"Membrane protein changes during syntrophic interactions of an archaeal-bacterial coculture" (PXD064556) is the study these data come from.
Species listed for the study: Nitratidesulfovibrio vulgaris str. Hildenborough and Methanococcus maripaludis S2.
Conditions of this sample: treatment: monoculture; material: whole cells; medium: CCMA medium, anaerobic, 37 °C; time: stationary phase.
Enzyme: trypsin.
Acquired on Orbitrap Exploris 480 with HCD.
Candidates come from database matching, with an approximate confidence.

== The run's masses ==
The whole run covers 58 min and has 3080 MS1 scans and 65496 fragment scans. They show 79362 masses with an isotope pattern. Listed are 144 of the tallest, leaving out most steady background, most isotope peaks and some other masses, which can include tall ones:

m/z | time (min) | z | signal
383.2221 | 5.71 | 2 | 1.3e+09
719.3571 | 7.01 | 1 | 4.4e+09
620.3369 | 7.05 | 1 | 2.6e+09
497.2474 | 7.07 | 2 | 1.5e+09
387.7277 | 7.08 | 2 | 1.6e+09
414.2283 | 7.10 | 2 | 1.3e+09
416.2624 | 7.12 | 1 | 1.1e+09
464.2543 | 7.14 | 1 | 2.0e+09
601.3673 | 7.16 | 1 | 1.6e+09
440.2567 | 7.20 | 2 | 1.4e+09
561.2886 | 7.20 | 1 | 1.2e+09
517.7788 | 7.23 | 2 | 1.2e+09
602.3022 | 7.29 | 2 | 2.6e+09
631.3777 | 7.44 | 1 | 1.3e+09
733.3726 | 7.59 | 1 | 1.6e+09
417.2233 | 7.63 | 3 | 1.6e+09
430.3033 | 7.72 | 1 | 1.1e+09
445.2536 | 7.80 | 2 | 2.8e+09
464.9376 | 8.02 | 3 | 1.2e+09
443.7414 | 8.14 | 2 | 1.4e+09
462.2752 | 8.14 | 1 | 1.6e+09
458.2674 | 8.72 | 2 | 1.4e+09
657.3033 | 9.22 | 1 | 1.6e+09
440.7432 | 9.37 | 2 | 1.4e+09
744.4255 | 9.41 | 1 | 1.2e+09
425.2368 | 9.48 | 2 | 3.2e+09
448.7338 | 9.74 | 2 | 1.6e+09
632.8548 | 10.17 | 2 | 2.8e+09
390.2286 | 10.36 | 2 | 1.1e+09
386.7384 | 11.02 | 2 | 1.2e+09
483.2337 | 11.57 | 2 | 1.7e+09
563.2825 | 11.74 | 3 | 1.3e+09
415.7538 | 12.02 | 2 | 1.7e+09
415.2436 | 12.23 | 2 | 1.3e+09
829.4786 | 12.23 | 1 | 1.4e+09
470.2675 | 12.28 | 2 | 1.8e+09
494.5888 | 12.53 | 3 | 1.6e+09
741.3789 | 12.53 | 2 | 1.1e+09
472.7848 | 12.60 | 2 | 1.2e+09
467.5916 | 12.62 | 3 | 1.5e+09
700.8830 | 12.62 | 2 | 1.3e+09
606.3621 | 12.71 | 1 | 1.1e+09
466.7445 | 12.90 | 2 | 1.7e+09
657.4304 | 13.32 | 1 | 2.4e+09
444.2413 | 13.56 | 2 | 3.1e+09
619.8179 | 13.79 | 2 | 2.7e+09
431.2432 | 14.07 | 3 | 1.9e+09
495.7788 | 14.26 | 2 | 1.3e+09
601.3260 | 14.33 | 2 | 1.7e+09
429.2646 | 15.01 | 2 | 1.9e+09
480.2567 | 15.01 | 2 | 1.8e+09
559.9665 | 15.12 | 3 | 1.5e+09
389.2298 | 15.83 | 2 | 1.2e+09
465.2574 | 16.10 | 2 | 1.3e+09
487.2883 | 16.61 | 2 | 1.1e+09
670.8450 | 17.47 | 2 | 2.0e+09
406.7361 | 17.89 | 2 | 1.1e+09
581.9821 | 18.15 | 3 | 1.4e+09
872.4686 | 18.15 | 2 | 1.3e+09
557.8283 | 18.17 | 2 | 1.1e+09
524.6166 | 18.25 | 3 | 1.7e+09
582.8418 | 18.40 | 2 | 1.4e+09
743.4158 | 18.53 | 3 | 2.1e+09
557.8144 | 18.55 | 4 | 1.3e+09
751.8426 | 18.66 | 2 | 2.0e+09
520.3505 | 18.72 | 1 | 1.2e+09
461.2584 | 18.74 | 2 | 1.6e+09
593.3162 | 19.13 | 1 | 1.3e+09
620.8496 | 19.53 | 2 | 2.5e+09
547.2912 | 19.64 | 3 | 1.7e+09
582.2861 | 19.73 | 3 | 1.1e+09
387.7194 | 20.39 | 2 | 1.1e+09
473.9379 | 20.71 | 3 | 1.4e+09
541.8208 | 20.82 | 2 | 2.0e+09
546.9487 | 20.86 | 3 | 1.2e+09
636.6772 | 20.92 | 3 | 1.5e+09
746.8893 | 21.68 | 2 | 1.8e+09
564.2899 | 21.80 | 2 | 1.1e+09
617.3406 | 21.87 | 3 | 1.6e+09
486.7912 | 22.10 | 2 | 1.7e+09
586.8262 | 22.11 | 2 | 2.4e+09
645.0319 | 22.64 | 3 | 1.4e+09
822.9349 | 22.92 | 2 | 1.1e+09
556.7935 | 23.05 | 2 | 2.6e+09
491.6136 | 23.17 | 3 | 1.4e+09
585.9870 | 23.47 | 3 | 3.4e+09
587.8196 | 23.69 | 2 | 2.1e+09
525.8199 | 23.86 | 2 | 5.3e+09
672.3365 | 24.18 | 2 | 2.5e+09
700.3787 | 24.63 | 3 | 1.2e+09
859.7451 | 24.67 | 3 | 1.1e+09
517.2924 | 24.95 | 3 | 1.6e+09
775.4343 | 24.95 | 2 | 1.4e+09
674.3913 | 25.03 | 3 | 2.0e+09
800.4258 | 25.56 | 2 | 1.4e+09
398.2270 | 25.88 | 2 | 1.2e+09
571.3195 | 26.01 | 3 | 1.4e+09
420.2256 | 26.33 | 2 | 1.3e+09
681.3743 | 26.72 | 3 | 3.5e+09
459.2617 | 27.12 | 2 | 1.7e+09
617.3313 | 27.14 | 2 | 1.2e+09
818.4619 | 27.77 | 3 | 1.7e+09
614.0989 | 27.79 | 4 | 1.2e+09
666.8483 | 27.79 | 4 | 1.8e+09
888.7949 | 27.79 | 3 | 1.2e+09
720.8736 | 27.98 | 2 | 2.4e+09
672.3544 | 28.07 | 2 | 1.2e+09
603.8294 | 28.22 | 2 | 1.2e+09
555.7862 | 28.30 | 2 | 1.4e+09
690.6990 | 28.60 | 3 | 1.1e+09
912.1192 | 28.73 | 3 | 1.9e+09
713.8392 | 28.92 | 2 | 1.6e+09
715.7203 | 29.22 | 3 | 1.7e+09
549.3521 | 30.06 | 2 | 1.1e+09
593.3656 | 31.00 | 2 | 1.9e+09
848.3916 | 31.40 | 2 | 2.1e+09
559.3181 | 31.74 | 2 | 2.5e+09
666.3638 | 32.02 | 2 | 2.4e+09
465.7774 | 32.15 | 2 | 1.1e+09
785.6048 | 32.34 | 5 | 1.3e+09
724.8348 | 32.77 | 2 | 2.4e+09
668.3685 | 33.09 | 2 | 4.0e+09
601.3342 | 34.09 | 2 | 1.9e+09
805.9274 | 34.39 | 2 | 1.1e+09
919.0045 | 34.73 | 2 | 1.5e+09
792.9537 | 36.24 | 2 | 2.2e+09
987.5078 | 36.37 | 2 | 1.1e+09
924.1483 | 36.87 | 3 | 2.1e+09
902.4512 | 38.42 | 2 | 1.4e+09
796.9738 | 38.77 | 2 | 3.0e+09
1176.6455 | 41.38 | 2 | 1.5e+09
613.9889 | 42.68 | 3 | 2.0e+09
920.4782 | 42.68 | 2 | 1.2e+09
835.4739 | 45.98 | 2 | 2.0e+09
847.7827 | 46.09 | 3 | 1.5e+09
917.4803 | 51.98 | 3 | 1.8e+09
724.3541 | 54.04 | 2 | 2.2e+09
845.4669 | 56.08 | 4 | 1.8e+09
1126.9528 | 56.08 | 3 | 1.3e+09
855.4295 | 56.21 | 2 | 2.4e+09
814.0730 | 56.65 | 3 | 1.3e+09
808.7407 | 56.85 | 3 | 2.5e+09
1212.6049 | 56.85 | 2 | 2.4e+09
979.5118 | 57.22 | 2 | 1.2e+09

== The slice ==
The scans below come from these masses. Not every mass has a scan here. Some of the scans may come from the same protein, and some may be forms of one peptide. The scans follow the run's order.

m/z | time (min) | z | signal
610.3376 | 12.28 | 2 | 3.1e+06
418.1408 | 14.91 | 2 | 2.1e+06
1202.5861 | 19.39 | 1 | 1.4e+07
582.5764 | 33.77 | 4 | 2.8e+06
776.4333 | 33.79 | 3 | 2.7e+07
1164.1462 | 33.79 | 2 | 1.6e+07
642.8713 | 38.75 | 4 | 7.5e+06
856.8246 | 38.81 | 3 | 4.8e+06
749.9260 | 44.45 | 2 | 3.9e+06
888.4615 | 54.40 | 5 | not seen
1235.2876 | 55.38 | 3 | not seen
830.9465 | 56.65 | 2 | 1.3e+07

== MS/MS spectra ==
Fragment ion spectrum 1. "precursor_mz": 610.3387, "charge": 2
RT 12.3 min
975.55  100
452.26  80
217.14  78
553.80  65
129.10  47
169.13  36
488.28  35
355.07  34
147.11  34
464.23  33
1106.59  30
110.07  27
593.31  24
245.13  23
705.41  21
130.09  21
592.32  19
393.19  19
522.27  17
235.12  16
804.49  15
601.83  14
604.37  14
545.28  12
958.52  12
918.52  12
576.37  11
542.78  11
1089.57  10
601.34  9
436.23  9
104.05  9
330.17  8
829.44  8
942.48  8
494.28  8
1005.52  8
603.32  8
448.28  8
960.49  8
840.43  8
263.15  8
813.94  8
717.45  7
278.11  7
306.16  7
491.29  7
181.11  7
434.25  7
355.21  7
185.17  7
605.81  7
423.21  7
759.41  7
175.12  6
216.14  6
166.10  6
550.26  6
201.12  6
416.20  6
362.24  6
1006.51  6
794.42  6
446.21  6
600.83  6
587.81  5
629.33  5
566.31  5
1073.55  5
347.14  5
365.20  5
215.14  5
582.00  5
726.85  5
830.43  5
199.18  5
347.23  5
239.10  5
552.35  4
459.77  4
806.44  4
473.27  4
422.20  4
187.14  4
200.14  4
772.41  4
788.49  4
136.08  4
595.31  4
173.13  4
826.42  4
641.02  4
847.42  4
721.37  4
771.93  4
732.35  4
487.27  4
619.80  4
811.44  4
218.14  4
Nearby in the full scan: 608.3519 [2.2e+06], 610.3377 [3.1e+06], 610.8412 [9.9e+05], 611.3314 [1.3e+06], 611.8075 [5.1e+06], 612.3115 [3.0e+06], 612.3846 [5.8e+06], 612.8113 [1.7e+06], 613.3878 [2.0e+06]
Peak labels:
* 104.05 = Imm-M
* 129.10 = y1-H2O
* 130.09 = y1-NH3
* 147.11 = y1
* 173.13 = int(SI-CO)
* 201.12 = int(SI)
* 217.14 = a2
* 245.13 = b2
* 347.23 = y3
* 416.20 = b4
* 448.28 = y4
* 459.77 = y8²⁺
* 488.28 = y9²⁺
* 545.28 = y10-NH3²⁺
* 553.80 = y10²⁺
* 576.37 = y5
* 601.34 = precursor-H2O²⁺
* 601.83 = precursor-NH3²⁺
* 705.41 = y6
* 804.49 = y7
* 918.52 = y8
* 942.48 = b9-H2O
* 958.52 = y9-NH3
* 960.49 = b9
* 975.55 = y9
* 1073.55 = b10
* 1089.57 = y10-NH3
* 1106.59 = y10
Proposed peptides:
1. IMGNVEKTSIK: firm, 99%

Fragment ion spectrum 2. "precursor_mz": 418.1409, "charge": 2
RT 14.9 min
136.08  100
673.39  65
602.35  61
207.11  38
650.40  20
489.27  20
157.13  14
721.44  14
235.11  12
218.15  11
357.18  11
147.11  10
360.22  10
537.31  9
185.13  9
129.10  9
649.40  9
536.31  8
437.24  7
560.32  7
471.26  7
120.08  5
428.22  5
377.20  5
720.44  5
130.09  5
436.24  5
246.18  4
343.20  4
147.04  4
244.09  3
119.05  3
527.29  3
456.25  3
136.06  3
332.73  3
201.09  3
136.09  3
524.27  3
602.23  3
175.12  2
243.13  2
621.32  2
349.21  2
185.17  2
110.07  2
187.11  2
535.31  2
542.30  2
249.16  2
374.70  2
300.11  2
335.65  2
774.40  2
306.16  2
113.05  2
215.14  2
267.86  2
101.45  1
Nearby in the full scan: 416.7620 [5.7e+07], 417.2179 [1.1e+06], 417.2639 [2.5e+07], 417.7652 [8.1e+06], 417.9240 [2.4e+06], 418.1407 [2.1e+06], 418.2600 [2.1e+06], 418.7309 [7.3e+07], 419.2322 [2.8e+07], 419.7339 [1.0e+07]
Peak labels: none
Proposed peptides: unknown

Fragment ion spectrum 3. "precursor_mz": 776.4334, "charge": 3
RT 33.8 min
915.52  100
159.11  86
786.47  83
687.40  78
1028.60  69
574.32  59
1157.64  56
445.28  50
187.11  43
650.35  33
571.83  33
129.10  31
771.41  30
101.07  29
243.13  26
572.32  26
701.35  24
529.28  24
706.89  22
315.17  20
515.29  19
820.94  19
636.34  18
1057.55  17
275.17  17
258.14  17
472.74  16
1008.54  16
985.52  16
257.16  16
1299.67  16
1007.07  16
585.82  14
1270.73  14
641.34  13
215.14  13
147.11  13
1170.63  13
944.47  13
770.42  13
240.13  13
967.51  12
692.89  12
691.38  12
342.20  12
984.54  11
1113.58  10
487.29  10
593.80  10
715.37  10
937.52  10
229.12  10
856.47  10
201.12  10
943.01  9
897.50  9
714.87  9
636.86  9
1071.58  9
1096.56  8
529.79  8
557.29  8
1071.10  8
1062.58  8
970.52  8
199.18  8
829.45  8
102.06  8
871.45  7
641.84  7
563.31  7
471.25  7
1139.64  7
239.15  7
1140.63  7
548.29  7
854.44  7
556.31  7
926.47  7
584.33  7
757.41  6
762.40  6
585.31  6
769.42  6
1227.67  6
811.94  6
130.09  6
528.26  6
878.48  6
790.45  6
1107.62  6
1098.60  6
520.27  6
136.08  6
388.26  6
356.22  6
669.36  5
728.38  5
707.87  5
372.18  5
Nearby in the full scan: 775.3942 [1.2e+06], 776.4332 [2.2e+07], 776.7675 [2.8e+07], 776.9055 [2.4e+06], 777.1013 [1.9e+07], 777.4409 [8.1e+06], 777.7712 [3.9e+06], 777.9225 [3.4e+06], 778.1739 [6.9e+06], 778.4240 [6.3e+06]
Peak labels:
* 101.07 = Imm-Q
* 102.06 = Imm-E
* 129.10 = y1-H2O
* 130.09 = y1-NH3
* 147.11 = y1
* 159.11 = a2
* 187.11 = b2
* 201.12 = int(DL-CO)
* 215.14 = int(LE-CO)
* 229.12 = int(DL)
* 243.13 = int(LE)
* 257.16 = y2-H2O
* 258.14 = y2-NH3
* 275.17 = y2
* 315.17 = b3
* 342.20 = int(DLL)
* 356.22 = int(LLE)
* 372.18 = int(ELE)
* 388.26 = y3
* 445.28 = y4
* 471.25 = int(DLLE)
* 472.74 = b8²⁺
* 515.29 = int(KEEK)
* 520.27 = b9-H2O²⁺
* 529.28 = b9²⁺
* 556.31 = y5-H2O
* 557.29 = y5-NH3
* 574.32 = y5
* 585.82 = b10²⁺
* 641.34 = b11-H2O²⁺
* 641.84 = b11-NH3²⁺
* 650.35 = b11²⁺
* 687.40 = y6
* 701.35 = b6
* 706.89 = b12²⁺
* 762.40 = b13-H2O²⁺
* 770.42 = precursor-H2O³⁺
* 771.41 = b13²⁺
* 786.47 = y7
* 811.94 = b14-H2O²⁺
* 820.94 = b14²⁺
* 829.45 = b7
* 897.50 = y8-H2O
* 915.52 = y8
* 926.47 = b8-H2O
* 943.01 = y16²⁺
* 944.47 = b8
* 970.52 = b17²⁺
* 1007.07 = y17²⁺
* 1028.60 = y9
* 1057.55 = b9
* 1062.58 = y18-NH3²⁺
* 1071.10 = y18²⁺
* 1139.64 = y10-H2O
* 1157.64 = y10
* 1170.63 = b10
* 1270.73 = y11
Proposed peptides:
1. SVQKEEKDLLELEVIEGLQK: firm, 99%
Probably co-isolated: TGDATVAFVGFPSVGK [z=2] - y5 487.29, y7 691.38, y8 790.45, y9 937.52, y11 1107.62

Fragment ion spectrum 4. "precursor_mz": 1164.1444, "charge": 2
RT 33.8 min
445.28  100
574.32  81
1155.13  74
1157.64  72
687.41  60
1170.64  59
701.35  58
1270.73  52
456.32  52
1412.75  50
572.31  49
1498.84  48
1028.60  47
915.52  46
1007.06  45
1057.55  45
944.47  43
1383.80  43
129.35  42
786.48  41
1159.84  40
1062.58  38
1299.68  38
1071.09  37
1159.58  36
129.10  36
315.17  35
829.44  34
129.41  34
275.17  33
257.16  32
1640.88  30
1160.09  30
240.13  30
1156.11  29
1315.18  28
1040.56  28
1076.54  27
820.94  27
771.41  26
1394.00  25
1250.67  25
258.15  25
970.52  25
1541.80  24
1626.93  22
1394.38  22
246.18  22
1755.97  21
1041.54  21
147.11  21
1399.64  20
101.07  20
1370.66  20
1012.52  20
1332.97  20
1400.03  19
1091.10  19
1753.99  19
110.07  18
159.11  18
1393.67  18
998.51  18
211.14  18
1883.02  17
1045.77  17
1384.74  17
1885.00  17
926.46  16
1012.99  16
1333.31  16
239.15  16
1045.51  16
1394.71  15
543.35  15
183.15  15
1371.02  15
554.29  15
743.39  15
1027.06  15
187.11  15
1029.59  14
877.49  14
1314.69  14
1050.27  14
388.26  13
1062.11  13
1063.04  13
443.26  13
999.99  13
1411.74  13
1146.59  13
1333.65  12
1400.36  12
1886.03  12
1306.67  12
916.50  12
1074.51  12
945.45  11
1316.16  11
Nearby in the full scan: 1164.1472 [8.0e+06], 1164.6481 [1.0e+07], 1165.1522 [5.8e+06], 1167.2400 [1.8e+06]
The same neutral mass as scan 3, in a different charge state and at about the same time. Shared peaks include scan 3's y6, y7, y8, y9, y10, y11, y17²⁺ and y18²⁺.
Peak labels:
* 101.07 = Imm-Q
* 129.10 = y1-H2O
* 147.11 = y1
* 159.11 = a2
* 187.11 = b2
* 257.16 = y2-H2O
* 258.15 = y2-NH3
* 275.17 = y2
* 315.17 = b3
* 388.26 = y3
* 443.26 = b4
* 445.28 = y4
* 554.29 = b5-H2O
* 572.31 = b5
* 574.32 = y5
* 687.41 = y6
* 701.35 = b6
* 771.41 = b13²⁺
* 786.48 = y7
* 820.94 = b14²⁺
* 829.44 = b7
* 877.49 = b15²⁺
* 915.52 = y8
* 926.46 = b8-H2O
* 944.47 = b8
* 970.52 = b17²⁺
* 1007.06 = y17²⁺
* 1027.06 = b18²⁺
* 1028.60 = y9
* 1057.55 = b9
* 1062.58 = y18-NH3²⁺
* 1071.09 = y18²⁺
* 1091.10 = b19²⁺
* 1155.13 = precursor-H2O²⁺
* 1157.64 = y10
* 1170.64 = b10
* 1270.73 = y11
* 1299.68 = b11
* 1383.80 = y12
* 1412.75 = b12
* 1498.84 = y13
* 1541.80 = b13
* 1626.93 = y14
* 1640.88 = b14
* 1755.97 = y15
* 1883.02 = b16
* 1885.00 = y16
Proposed peptides:
1. SVQKEEKDLLELEVIEGLQK: firm, 99%

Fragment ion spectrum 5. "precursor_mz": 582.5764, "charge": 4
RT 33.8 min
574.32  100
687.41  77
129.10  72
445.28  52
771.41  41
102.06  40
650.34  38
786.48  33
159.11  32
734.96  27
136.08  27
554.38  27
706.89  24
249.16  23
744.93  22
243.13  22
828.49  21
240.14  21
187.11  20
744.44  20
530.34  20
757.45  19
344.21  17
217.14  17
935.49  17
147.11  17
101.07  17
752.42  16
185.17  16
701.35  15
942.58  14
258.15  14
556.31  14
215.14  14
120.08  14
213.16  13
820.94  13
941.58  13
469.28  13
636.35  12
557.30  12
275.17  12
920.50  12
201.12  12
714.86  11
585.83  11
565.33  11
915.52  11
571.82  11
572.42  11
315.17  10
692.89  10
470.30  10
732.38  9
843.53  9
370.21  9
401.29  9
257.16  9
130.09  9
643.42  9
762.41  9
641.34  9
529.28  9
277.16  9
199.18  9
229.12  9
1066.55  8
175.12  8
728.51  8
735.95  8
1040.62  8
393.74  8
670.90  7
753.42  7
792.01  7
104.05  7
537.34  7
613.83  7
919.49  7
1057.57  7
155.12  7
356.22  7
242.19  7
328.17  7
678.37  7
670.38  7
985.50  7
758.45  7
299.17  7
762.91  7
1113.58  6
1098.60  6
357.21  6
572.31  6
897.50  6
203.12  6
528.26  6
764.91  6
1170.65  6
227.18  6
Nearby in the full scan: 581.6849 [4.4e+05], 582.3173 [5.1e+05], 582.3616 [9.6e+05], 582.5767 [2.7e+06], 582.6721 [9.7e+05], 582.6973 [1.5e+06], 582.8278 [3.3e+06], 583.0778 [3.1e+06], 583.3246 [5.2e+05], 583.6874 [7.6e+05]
Same neutral mass as scan 3, in a different charge state and at about the same time. Recurring here: that scan's b14²⁺, y1, y2, y4, y5, y6, y7 and y8.
Peak labels:
* 101.07 = Imm-Q
* 102.06 = Imm-E
* 129.10 = y1-H2O
* 130.09 = y1-NH3
* 147.11 = y1
* 159.11 = a2
* 185.17 = int(VI-CO)
* 187.11 = b2
* 199.18 = int(LL-CO)
* 201.12 = int(DL-CO)
* 213.16 = int(VI)
* 215.14 = int(LE-CO)
* 227.18 = int(LL)
* 229.12 = int(DL)
* 243.13 = int(LE)
* 257.16 = y2-H2O
* 258.15 = y2-NH3
* 275.17 = y2
* 277.16 = b7³⁺
* 299.17 = int(GLQ)
* 315.17 = b3
* 344.21 = y6²⁺
* 356.22 = int(LLE)
* 357.21 = int(KDL)
* 393.74 = y7²⁺
* 445.28 = y4
* 529.28 = b9²⁺
* 556.31 = y5-H2O
* 557.30 = y5-NH3
* 572.31 = b5
* 574.32 = y5
* 585.83 = b10²⁺
* 641.34 = b11-H2O²⁺
* 650.34 = b11²⁺
* 670.38 = y6-NH3
* 687.41 = y6
* 701.35 = b6
* 706.89 = b12²⁺
* 762.41 = b13-H2O²⁺
* 762.91 = b13-NH3²⁺
* 771.41 = b13²⁺
* 786.48 = y7
* 820.94 = b14²⁺
* 897.50 = y8-H2O
* 915.52 = y8
* 1057.57 = b9
* 1170.65 = b10
Proposed peptides:
1. SVQKEEKDLLELEVIEGLQK: firm, 99%
Probably co-isolated: EKFGDKVIANLELLR [z=3] - y1 175.12, y3 401.29, y4 530.34, y5 643.42, y8 941.58

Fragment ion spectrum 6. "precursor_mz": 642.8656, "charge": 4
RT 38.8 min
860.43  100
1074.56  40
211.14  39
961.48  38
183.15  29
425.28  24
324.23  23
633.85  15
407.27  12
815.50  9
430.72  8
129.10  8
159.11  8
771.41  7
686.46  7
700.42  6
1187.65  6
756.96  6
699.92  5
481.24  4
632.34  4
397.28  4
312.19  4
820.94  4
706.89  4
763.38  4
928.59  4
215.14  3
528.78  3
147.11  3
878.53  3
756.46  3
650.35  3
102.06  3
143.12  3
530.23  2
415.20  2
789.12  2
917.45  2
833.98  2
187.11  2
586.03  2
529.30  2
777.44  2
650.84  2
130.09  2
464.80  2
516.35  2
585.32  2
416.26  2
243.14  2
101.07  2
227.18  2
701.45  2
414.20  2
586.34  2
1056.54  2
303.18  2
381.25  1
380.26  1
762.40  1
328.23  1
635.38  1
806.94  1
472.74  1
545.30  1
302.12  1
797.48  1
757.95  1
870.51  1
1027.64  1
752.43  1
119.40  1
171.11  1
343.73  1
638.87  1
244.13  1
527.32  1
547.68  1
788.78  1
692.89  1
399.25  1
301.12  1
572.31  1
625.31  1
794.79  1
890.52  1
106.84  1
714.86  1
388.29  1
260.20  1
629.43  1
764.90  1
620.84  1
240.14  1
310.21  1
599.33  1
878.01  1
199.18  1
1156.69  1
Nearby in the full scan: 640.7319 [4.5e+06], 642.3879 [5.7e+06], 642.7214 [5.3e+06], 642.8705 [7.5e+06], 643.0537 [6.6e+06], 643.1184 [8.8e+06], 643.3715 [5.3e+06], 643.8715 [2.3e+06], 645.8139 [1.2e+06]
Compared with scan 3, the neutral mass is about 241.15 Da heavier. Recurring here: that scan's b2, b8²⁺, b11²⁺, b12²⁺, b13²⁺, b14²⁺ and y1. Moved by the same mass: that scan's y7 to 1027.64 (y9 here), y8 to 1156.69 (y10 here).
Peak labels:
* 101.07 = Imm-Q
* 102.06 = Imm-E
* 129.10 = y1-H2O
* 130.09 = y1-NH3
* 147.11 = y1
* 159.11 = a2
* 187.11 = b2
* 260.20 = y2
* 343.73 = y6²⁺
* 388.29 = y3
* 399.25 = y7-H2O²⁺
* 464.80 = y8²⁺
* 472.74 = b8²⁺
* 516.35 = y4
* 572.31 = b5
* 585.32 = b15³⁺
* 629.43 = y5
* 650.35 = b11²⁺
* 686.46 = y6
* 699.92 = y12²⁺
* 700.42 = y12²⁺ iso1
* 706.89 = b12²⁺
* 756.46 = y13²⁺
* 756.96 = y13²⁺ iso1
* 762.40 = b13-H2O²⁺
* 771.41 = b13²⁺
* 794.79 = y20³⁺
* 797.48 = y7-H2O
* 815.50 = y7
* 820.94 = b14²⁺
* 870.51 = y15²⁺
* 928.59 = y8
* 1027.64 = y9
* 1156.69 = y10
Proposed peptides:
1. SVQKEEKDLLELEVIEGLQKLK: good, 90%

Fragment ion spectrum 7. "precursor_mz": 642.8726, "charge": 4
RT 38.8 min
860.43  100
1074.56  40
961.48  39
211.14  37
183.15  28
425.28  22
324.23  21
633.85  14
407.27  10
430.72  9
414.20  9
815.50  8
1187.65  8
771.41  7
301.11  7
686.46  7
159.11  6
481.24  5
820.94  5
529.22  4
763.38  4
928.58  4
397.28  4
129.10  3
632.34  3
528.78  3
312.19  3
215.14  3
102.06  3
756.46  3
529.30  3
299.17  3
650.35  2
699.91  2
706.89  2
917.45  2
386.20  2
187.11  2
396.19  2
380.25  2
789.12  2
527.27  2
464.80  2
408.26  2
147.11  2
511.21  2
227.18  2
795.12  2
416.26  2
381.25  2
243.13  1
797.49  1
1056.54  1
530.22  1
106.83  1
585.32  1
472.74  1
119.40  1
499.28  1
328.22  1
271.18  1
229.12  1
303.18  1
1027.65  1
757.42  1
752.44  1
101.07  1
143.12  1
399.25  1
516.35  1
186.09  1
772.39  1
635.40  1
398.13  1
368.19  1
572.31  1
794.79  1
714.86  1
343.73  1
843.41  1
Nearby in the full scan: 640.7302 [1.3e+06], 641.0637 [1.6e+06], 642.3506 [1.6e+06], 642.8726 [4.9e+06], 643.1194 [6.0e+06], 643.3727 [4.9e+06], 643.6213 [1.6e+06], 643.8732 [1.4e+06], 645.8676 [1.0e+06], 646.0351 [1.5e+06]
Same precursor as scan 6 and at about the same time. Recurring here: that scan's y6²⁺, y7, y8, y8²⁺, y9, y12²⁺, y13²⁺ and y20³⁺.
Peak labels:
* 101.07 = Imm-Q
* 102.06 = Imm-E
* 129.10 = y1-H2O
* 147.11 = y1
* 159.11 = a2
* 187.11 = b2
* 343.73 = y6²⁺
* 399.25 = y7-H2O²⁺
* 464.80 = y8²⁺
* 472.74 = b8²⁺
* 516.35 = y4
* 572.31 = b5
* 585.32 = b15³⁺
* 635.40 = y11²⁺
* 650.35 = b11²⁺
* 686.46 = y6
* 699.91 = y12²⁺
* 706.89 = b12²⁺
* 756.46 = y13²⁺
* 771.41 = b13²⁺
* 794.79 = y20³⁺
* 795.12 = y20³⁺ iso1
* 797.49 = y7-H2O
* 815.50 = y7
* 820.94 = b14²⁺
* 928.58 = y8
* 1027.65 = y9
Proposed peptides:
1. SVQKEEKDLLELEVIEGLQKLK: good, 90%

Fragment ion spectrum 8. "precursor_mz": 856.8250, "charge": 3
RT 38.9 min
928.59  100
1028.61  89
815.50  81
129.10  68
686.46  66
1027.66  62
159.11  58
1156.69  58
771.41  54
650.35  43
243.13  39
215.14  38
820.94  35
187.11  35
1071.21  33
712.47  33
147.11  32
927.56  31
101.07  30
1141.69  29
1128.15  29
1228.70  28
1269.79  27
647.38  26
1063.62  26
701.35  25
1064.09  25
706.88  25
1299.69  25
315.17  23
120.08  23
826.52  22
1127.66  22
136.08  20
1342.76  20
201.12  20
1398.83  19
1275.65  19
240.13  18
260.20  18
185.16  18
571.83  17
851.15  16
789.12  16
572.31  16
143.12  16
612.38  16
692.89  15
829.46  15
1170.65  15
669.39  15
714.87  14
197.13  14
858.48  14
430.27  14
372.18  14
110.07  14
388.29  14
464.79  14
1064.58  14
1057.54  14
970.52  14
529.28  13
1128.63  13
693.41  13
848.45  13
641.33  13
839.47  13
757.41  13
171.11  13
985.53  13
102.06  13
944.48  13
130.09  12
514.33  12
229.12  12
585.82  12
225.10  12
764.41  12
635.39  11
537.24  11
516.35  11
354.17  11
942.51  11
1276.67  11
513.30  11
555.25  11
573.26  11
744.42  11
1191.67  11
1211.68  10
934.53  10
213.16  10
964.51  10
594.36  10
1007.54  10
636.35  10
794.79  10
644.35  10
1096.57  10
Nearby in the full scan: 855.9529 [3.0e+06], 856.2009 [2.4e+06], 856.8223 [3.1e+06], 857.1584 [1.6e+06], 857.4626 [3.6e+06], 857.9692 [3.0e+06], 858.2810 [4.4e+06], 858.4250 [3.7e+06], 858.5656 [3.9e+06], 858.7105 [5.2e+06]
Same neutral mass as scan 7, in a different charge state and at about the same time. Shared peaks include scan 7's y4, y6, y7, y8, y8²⁺, y9, y11²⁺ and y20³⁺.
Peak labels:
* 101.07 = Imm-Q
* 102.06 = Imm-E
* 129.10 = y1-H2O
* 130.09 = y1-NH3
* 143.12 = int(GL-CO)
* 147.11 = y1
* 159.11 = a2
* 171.11 = int(GL)
* 185.16 = int(VI-CO)
* 187.11 = b2
* 201.12 = int(DL-CO)
* 213.16 = int(VI)
* 229.12 = int(DL)
* 260.20 = y2
* 315.17 = b3
* 388.29 = y3
* 464.79 = y8²⁺
* 514.33 = y9²⁺
* 516.35 = y4
* 529.28 = b9²⁺
* 572.31 = b5
* 585.82 = b10²⁺
* 635.39 = y11²⁺
* 641.33 = b11-H2O²⁺
* 650.35 = b11²⁺
* 686.46 = y6
* 701.35 = b6
* 706.88 = b12²⁺
* 771.41 = b13²⁺
* 794.79 = y20³⁺
* 815.50 = y7
* 820.94 = b14²⁺
* 829.46 = b7
* 851.15 = precursor-NH3³⁺
* 928.59 = y8
* 944.48 = b8
* 970.52 = b17²⁺
* 1027.66 = y9
* 1057.54 = b9
* 1063.62 = y18²⁺
* 1127.66 = y19²⁺
* 1156.69 = y10
* 1170.65 = b10
* 1191.67 = y20²⁺
* 1211.68 = b21²⁺
* 1269.79 = y11
* 1299.69 = b11
* 1398.83 = y12
Proposed peptides:
1. SVQKEEKDLLELEVIEGLQKLK: firm, 99%
Probably co-isolated: ELENSLTTNPLEILK [z=2] - b2 243.13, b3 372.18, y6 712.47, y8 927.56, y12 1342.76

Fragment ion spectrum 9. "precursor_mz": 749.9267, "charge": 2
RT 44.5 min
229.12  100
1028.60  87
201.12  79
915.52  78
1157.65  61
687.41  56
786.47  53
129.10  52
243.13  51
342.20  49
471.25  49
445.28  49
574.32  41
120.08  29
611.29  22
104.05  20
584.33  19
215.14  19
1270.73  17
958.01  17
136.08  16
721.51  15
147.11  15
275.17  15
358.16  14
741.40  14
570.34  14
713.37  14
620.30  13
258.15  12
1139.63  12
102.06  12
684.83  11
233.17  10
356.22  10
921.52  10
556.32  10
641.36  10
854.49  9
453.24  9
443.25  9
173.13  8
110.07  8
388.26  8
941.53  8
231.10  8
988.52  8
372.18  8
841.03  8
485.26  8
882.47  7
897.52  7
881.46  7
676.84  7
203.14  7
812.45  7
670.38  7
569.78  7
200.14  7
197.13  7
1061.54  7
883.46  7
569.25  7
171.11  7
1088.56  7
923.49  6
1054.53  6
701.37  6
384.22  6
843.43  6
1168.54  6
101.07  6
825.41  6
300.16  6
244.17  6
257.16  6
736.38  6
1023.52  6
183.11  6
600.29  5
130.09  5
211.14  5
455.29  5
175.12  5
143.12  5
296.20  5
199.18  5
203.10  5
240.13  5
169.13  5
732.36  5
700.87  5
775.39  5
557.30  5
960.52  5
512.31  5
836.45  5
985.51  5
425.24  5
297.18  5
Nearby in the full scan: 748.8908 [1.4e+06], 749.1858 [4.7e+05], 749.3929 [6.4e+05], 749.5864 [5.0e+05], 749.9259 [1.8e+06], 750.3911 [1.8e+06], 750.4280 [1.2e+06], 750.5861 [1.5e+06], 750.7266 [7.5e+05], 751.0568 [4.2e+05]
Compared with scan 4, the neutral mass is about 828.44 Da lighter. Shared peaks include that scan's y4, y5, y6, y7, y8, y9, y10 and y11. Moved by the same mass: scan 4's b9 to 229.12 (b2 here), b10 to 342.20 (b3 here), b11 to 471.25 (b4 here), b12 to 584.33 (b5 here), b13 to 713.37 (b6 here).
Peak labels:
* 101.07 = Imm-Q
* 102.06 = Imm-E
* 129.10 = y1-H2O
* 130.09 = y1-NH3
* 143.12 = int(GL-CO)
* 147.11 = y1
* 171.11 = int(GL)
* 201.12 = a2
* 215.14 = int(LE-CO)
* 229.12 = b2
* 243.13 = int(LE)
* 257.16 = y2-H2O
* 258.15 = y2-NH3
* 275.17 = y2
* 300.16 = int(IEG)
* 342.20 = b3
* 356.22 = int(LLE)
* 372.18 = int(ELE)
* 388.26 = y3
* 443.25 = a4
* 445.28 = y4
* 453.24 = b4-H2O
* 455.29 = int(LEVI)
* 471.25 = b4
* 485.26 = int(LELE)
* 557.30 = y5-NH3
* 574.32 = y5
* 584.33 = b5
* 670.38 = y6-NH3
* 687.41 = y6
* 713.37 = b6
* 786.47 = y7
* 812.45 = b7
* 915.52 = y8
* 1028.60 = y9
* 1139.63 = y10-H2O
* 1157.65 = y10
* 1270.73 = y11
Proposed peptides:
1. DLLELEVIEGLQK: firm, 99%

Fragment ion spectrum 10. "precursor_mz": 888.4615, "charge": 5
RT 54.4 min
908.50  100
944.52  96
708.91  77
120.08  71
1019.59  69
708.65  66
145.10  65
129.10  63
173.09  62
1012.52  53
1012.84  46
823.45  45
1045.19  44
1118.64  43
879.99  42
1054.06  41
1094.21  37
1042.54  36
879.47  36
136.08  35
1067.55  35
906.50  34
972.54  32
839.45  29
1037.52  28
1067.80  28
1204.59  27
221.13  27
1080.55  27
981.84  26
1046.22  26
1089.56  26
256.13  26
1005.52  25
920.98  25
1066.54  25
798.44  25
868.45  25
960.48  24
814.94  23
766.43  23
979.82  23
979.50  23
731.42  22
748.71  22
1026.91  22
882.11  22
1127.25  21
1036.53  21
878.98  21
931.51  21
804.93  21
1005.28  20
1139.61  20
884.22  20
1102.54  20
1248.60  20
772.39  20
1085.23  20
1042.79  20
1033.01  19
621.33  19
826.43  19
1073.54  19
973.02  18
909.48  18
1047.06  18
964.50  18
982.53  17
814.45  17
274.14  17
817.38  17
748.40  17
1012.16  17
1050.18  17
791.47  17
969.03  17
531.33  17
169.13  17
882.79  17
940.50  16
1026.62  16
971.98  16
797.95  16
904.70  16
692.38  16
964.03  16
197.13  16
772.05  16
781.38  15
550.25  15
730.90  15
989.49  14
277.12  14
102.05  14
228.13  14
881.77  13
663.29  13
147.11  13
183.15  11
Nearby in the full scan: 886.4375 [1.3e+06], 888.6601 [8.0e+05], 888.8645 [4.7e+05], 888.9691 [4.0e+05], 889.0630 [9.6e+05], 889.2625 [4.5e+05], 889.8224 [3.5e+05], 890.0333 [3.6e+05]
Peak labels: none
Proposed peptides: no confident match

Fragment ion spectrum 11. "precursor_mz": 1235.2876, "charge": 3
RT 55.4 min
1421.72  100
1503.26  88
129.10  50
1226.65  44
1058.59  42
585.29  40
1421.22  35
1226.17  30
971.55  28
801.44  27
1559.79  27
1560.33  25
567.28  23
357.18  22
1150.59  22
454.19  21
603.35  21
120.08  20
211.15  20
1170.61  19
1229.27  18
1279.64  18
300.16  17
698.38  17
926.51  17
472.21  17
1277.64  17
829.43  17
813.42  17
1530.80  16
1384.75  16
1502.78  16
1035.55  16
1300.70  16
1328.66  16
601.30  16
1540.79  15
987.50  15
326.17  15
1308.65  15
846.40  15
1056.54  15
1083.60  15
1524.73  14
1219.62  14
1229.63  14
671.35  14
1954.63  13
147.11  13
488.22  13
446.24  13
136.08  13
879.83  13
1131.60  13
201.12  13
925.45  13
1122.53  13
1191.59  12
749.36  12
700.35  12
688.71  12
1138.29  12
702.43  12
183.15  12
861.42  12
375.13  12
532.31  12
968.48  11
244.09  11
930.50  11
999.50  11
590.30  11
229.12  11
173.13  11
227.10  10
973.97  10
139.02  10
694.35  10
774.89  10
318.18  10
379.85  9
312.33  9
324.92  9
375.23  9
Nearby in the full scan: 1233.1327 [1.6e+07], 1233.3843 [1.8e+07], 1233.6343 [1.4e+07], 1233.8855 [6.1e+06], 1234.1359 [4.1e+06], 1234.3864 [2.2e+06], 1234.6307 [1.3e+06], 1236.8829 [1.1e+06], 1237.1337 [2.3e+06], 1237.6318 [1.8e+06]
Peak labels: none
Proposed peptides: unknown

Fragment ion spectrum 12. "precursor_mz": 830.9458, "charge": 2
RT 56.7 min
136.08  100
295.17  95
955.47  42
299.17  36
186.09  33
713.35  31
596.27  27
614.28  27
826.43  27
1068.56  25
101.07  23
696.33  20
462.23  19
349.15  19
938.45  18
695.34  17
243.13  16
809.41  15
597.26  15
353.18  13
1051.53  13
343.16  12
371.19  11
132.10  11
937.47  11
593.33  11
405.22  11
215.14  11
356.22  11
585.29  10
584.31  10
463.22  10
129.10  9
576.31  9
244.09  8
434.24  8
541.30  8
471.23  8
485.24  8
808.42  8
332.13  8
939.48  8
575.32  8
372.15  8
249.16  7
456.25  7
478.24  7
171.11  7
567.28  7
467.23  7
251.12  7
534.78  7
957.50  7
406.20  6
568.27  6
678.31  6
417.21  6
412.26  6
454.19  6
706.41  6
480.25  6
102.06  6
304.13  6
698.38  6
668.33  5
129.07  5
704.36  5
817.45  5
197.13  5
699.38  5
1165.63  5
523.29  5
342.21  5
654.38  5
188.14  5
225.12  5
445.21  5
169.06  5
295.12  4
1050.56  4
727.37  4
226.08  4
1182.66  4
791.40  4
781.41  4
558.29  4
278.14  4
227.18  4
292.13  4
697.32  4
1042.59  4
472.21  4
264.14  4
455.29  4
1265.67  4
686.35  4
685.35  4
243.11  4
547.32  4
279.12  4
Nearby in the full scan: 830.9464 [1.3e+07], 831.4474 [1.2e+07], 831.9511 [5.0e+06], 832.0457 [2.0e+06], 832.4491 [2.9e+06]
Peak labels:
* 101.07 = Imm-Q
* 102.06 = a1
* 132.10 = y1
* 136.08 = Imm-Y
* 171.11 = int(LG)
* 186.09 = int(GQ)
* 215.14 = a2
* 225.12 = b2-H2O
* 226.08 = int(NE-H2O)
* 227.18 = int(IL)
* 243.11 = int(QN)
* 243.13 = b2
* 244.09 = int(NE)
* 264.14 = int(QY-CO)
* 292.13 = int(QY)
* 295.17 = y2
* 299.17 = int(LGQ)
* 343.16 = int(NEV)
* 349.15 = int(GQY)
* 353.18 = b3-H2O
* 356.22 = int(IEI)
* 371.19 = b3
* 372.15 = int(QNE)
* 405.22 = y3-H2O
* 412.26 = int(ILGQ)
* 455.29 = int(VIEI)
* 456.25 = int(NEVI)
* 462.23 = y4-H2O
* 463.22 = y4-NH3
* 467.23 = b4-H2O
* 480.25 = y4
* 485.24 = b4
* 576.31 = y5-NH3
* 593.33 = y5
* 596.27 = b5-H2O
* 614.28 = b5
* 685.35 = a6
* 695.34 = b6-H2O
* 696.33 = b6-NH3
* 706.41 = y6
* 713.35 = b6
* 808.42 = b7-H2O
* 809.41 = b7-NH3
* 817.45 = y7-H2O
* 826.43 = b7
* 937.47 = b8-H2O
* 938.45 = b8-NH3
* 955.47 = b8
* 1050.56 = b9-H2O
* 1051.53 = b9-NH3
* 1068.56 = b9
Proposed peptides:
1. ELQNEVIEILGQYI: firm, 99%

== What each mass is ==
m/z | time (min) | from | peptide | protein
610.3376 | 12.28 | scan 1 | IMGNVEKTSIK | Conserved hypothetical archaeal protein (Q6LYJ9)
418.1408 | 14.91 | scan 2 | not assigned | -
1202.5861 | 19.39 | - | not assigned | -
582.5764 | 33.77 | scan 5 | SVQKEEKDLLELEVIEGLQK | Conserved hypothetical archaeal protein (Q6LYJ9)
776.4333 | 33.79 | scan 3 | SVQKEEKDLLELEVIEGLQK | Conserved hypothetical archaeal protein (Q6LYJ9)
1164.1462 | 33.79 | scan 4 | SVQKEEKDLLELEVIEGLQK | Conserved hypothetical archaeal protein (Q6LYJ9)
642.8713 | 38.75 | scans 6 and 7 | SVQKEEKDLLELEVIEGLQKLK | Conserved hypothetical archaeal protein (Q6LYJ9)
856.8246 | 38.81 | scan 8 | SVQKEEKDLLELEVIEGLQKLK | Conserved hypothetical archaeal protein (Q6LYJ9)
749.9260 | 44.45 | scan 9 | DLLELEVIEGLQK | Conserved hypothetical archaeal protein (Q6LYJ9)
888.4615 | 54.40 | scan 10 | not assigned | -
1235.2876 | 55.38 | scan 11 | not assigned | -
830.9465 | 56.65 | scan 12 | ELQNEVIEILGQYI | Conserved hypothetical archaeal protein (Q6LYJ9)

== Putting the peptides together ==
- Scans 1, 3, 4, 5, 6, 7, 8, 9 and 12: 5 peptides of Conserved hypothetical archaeal protein (MMP0992, Q6LYJ9). These scans cover residues 31-52, 115-125 and 160-173 of its 173 residues.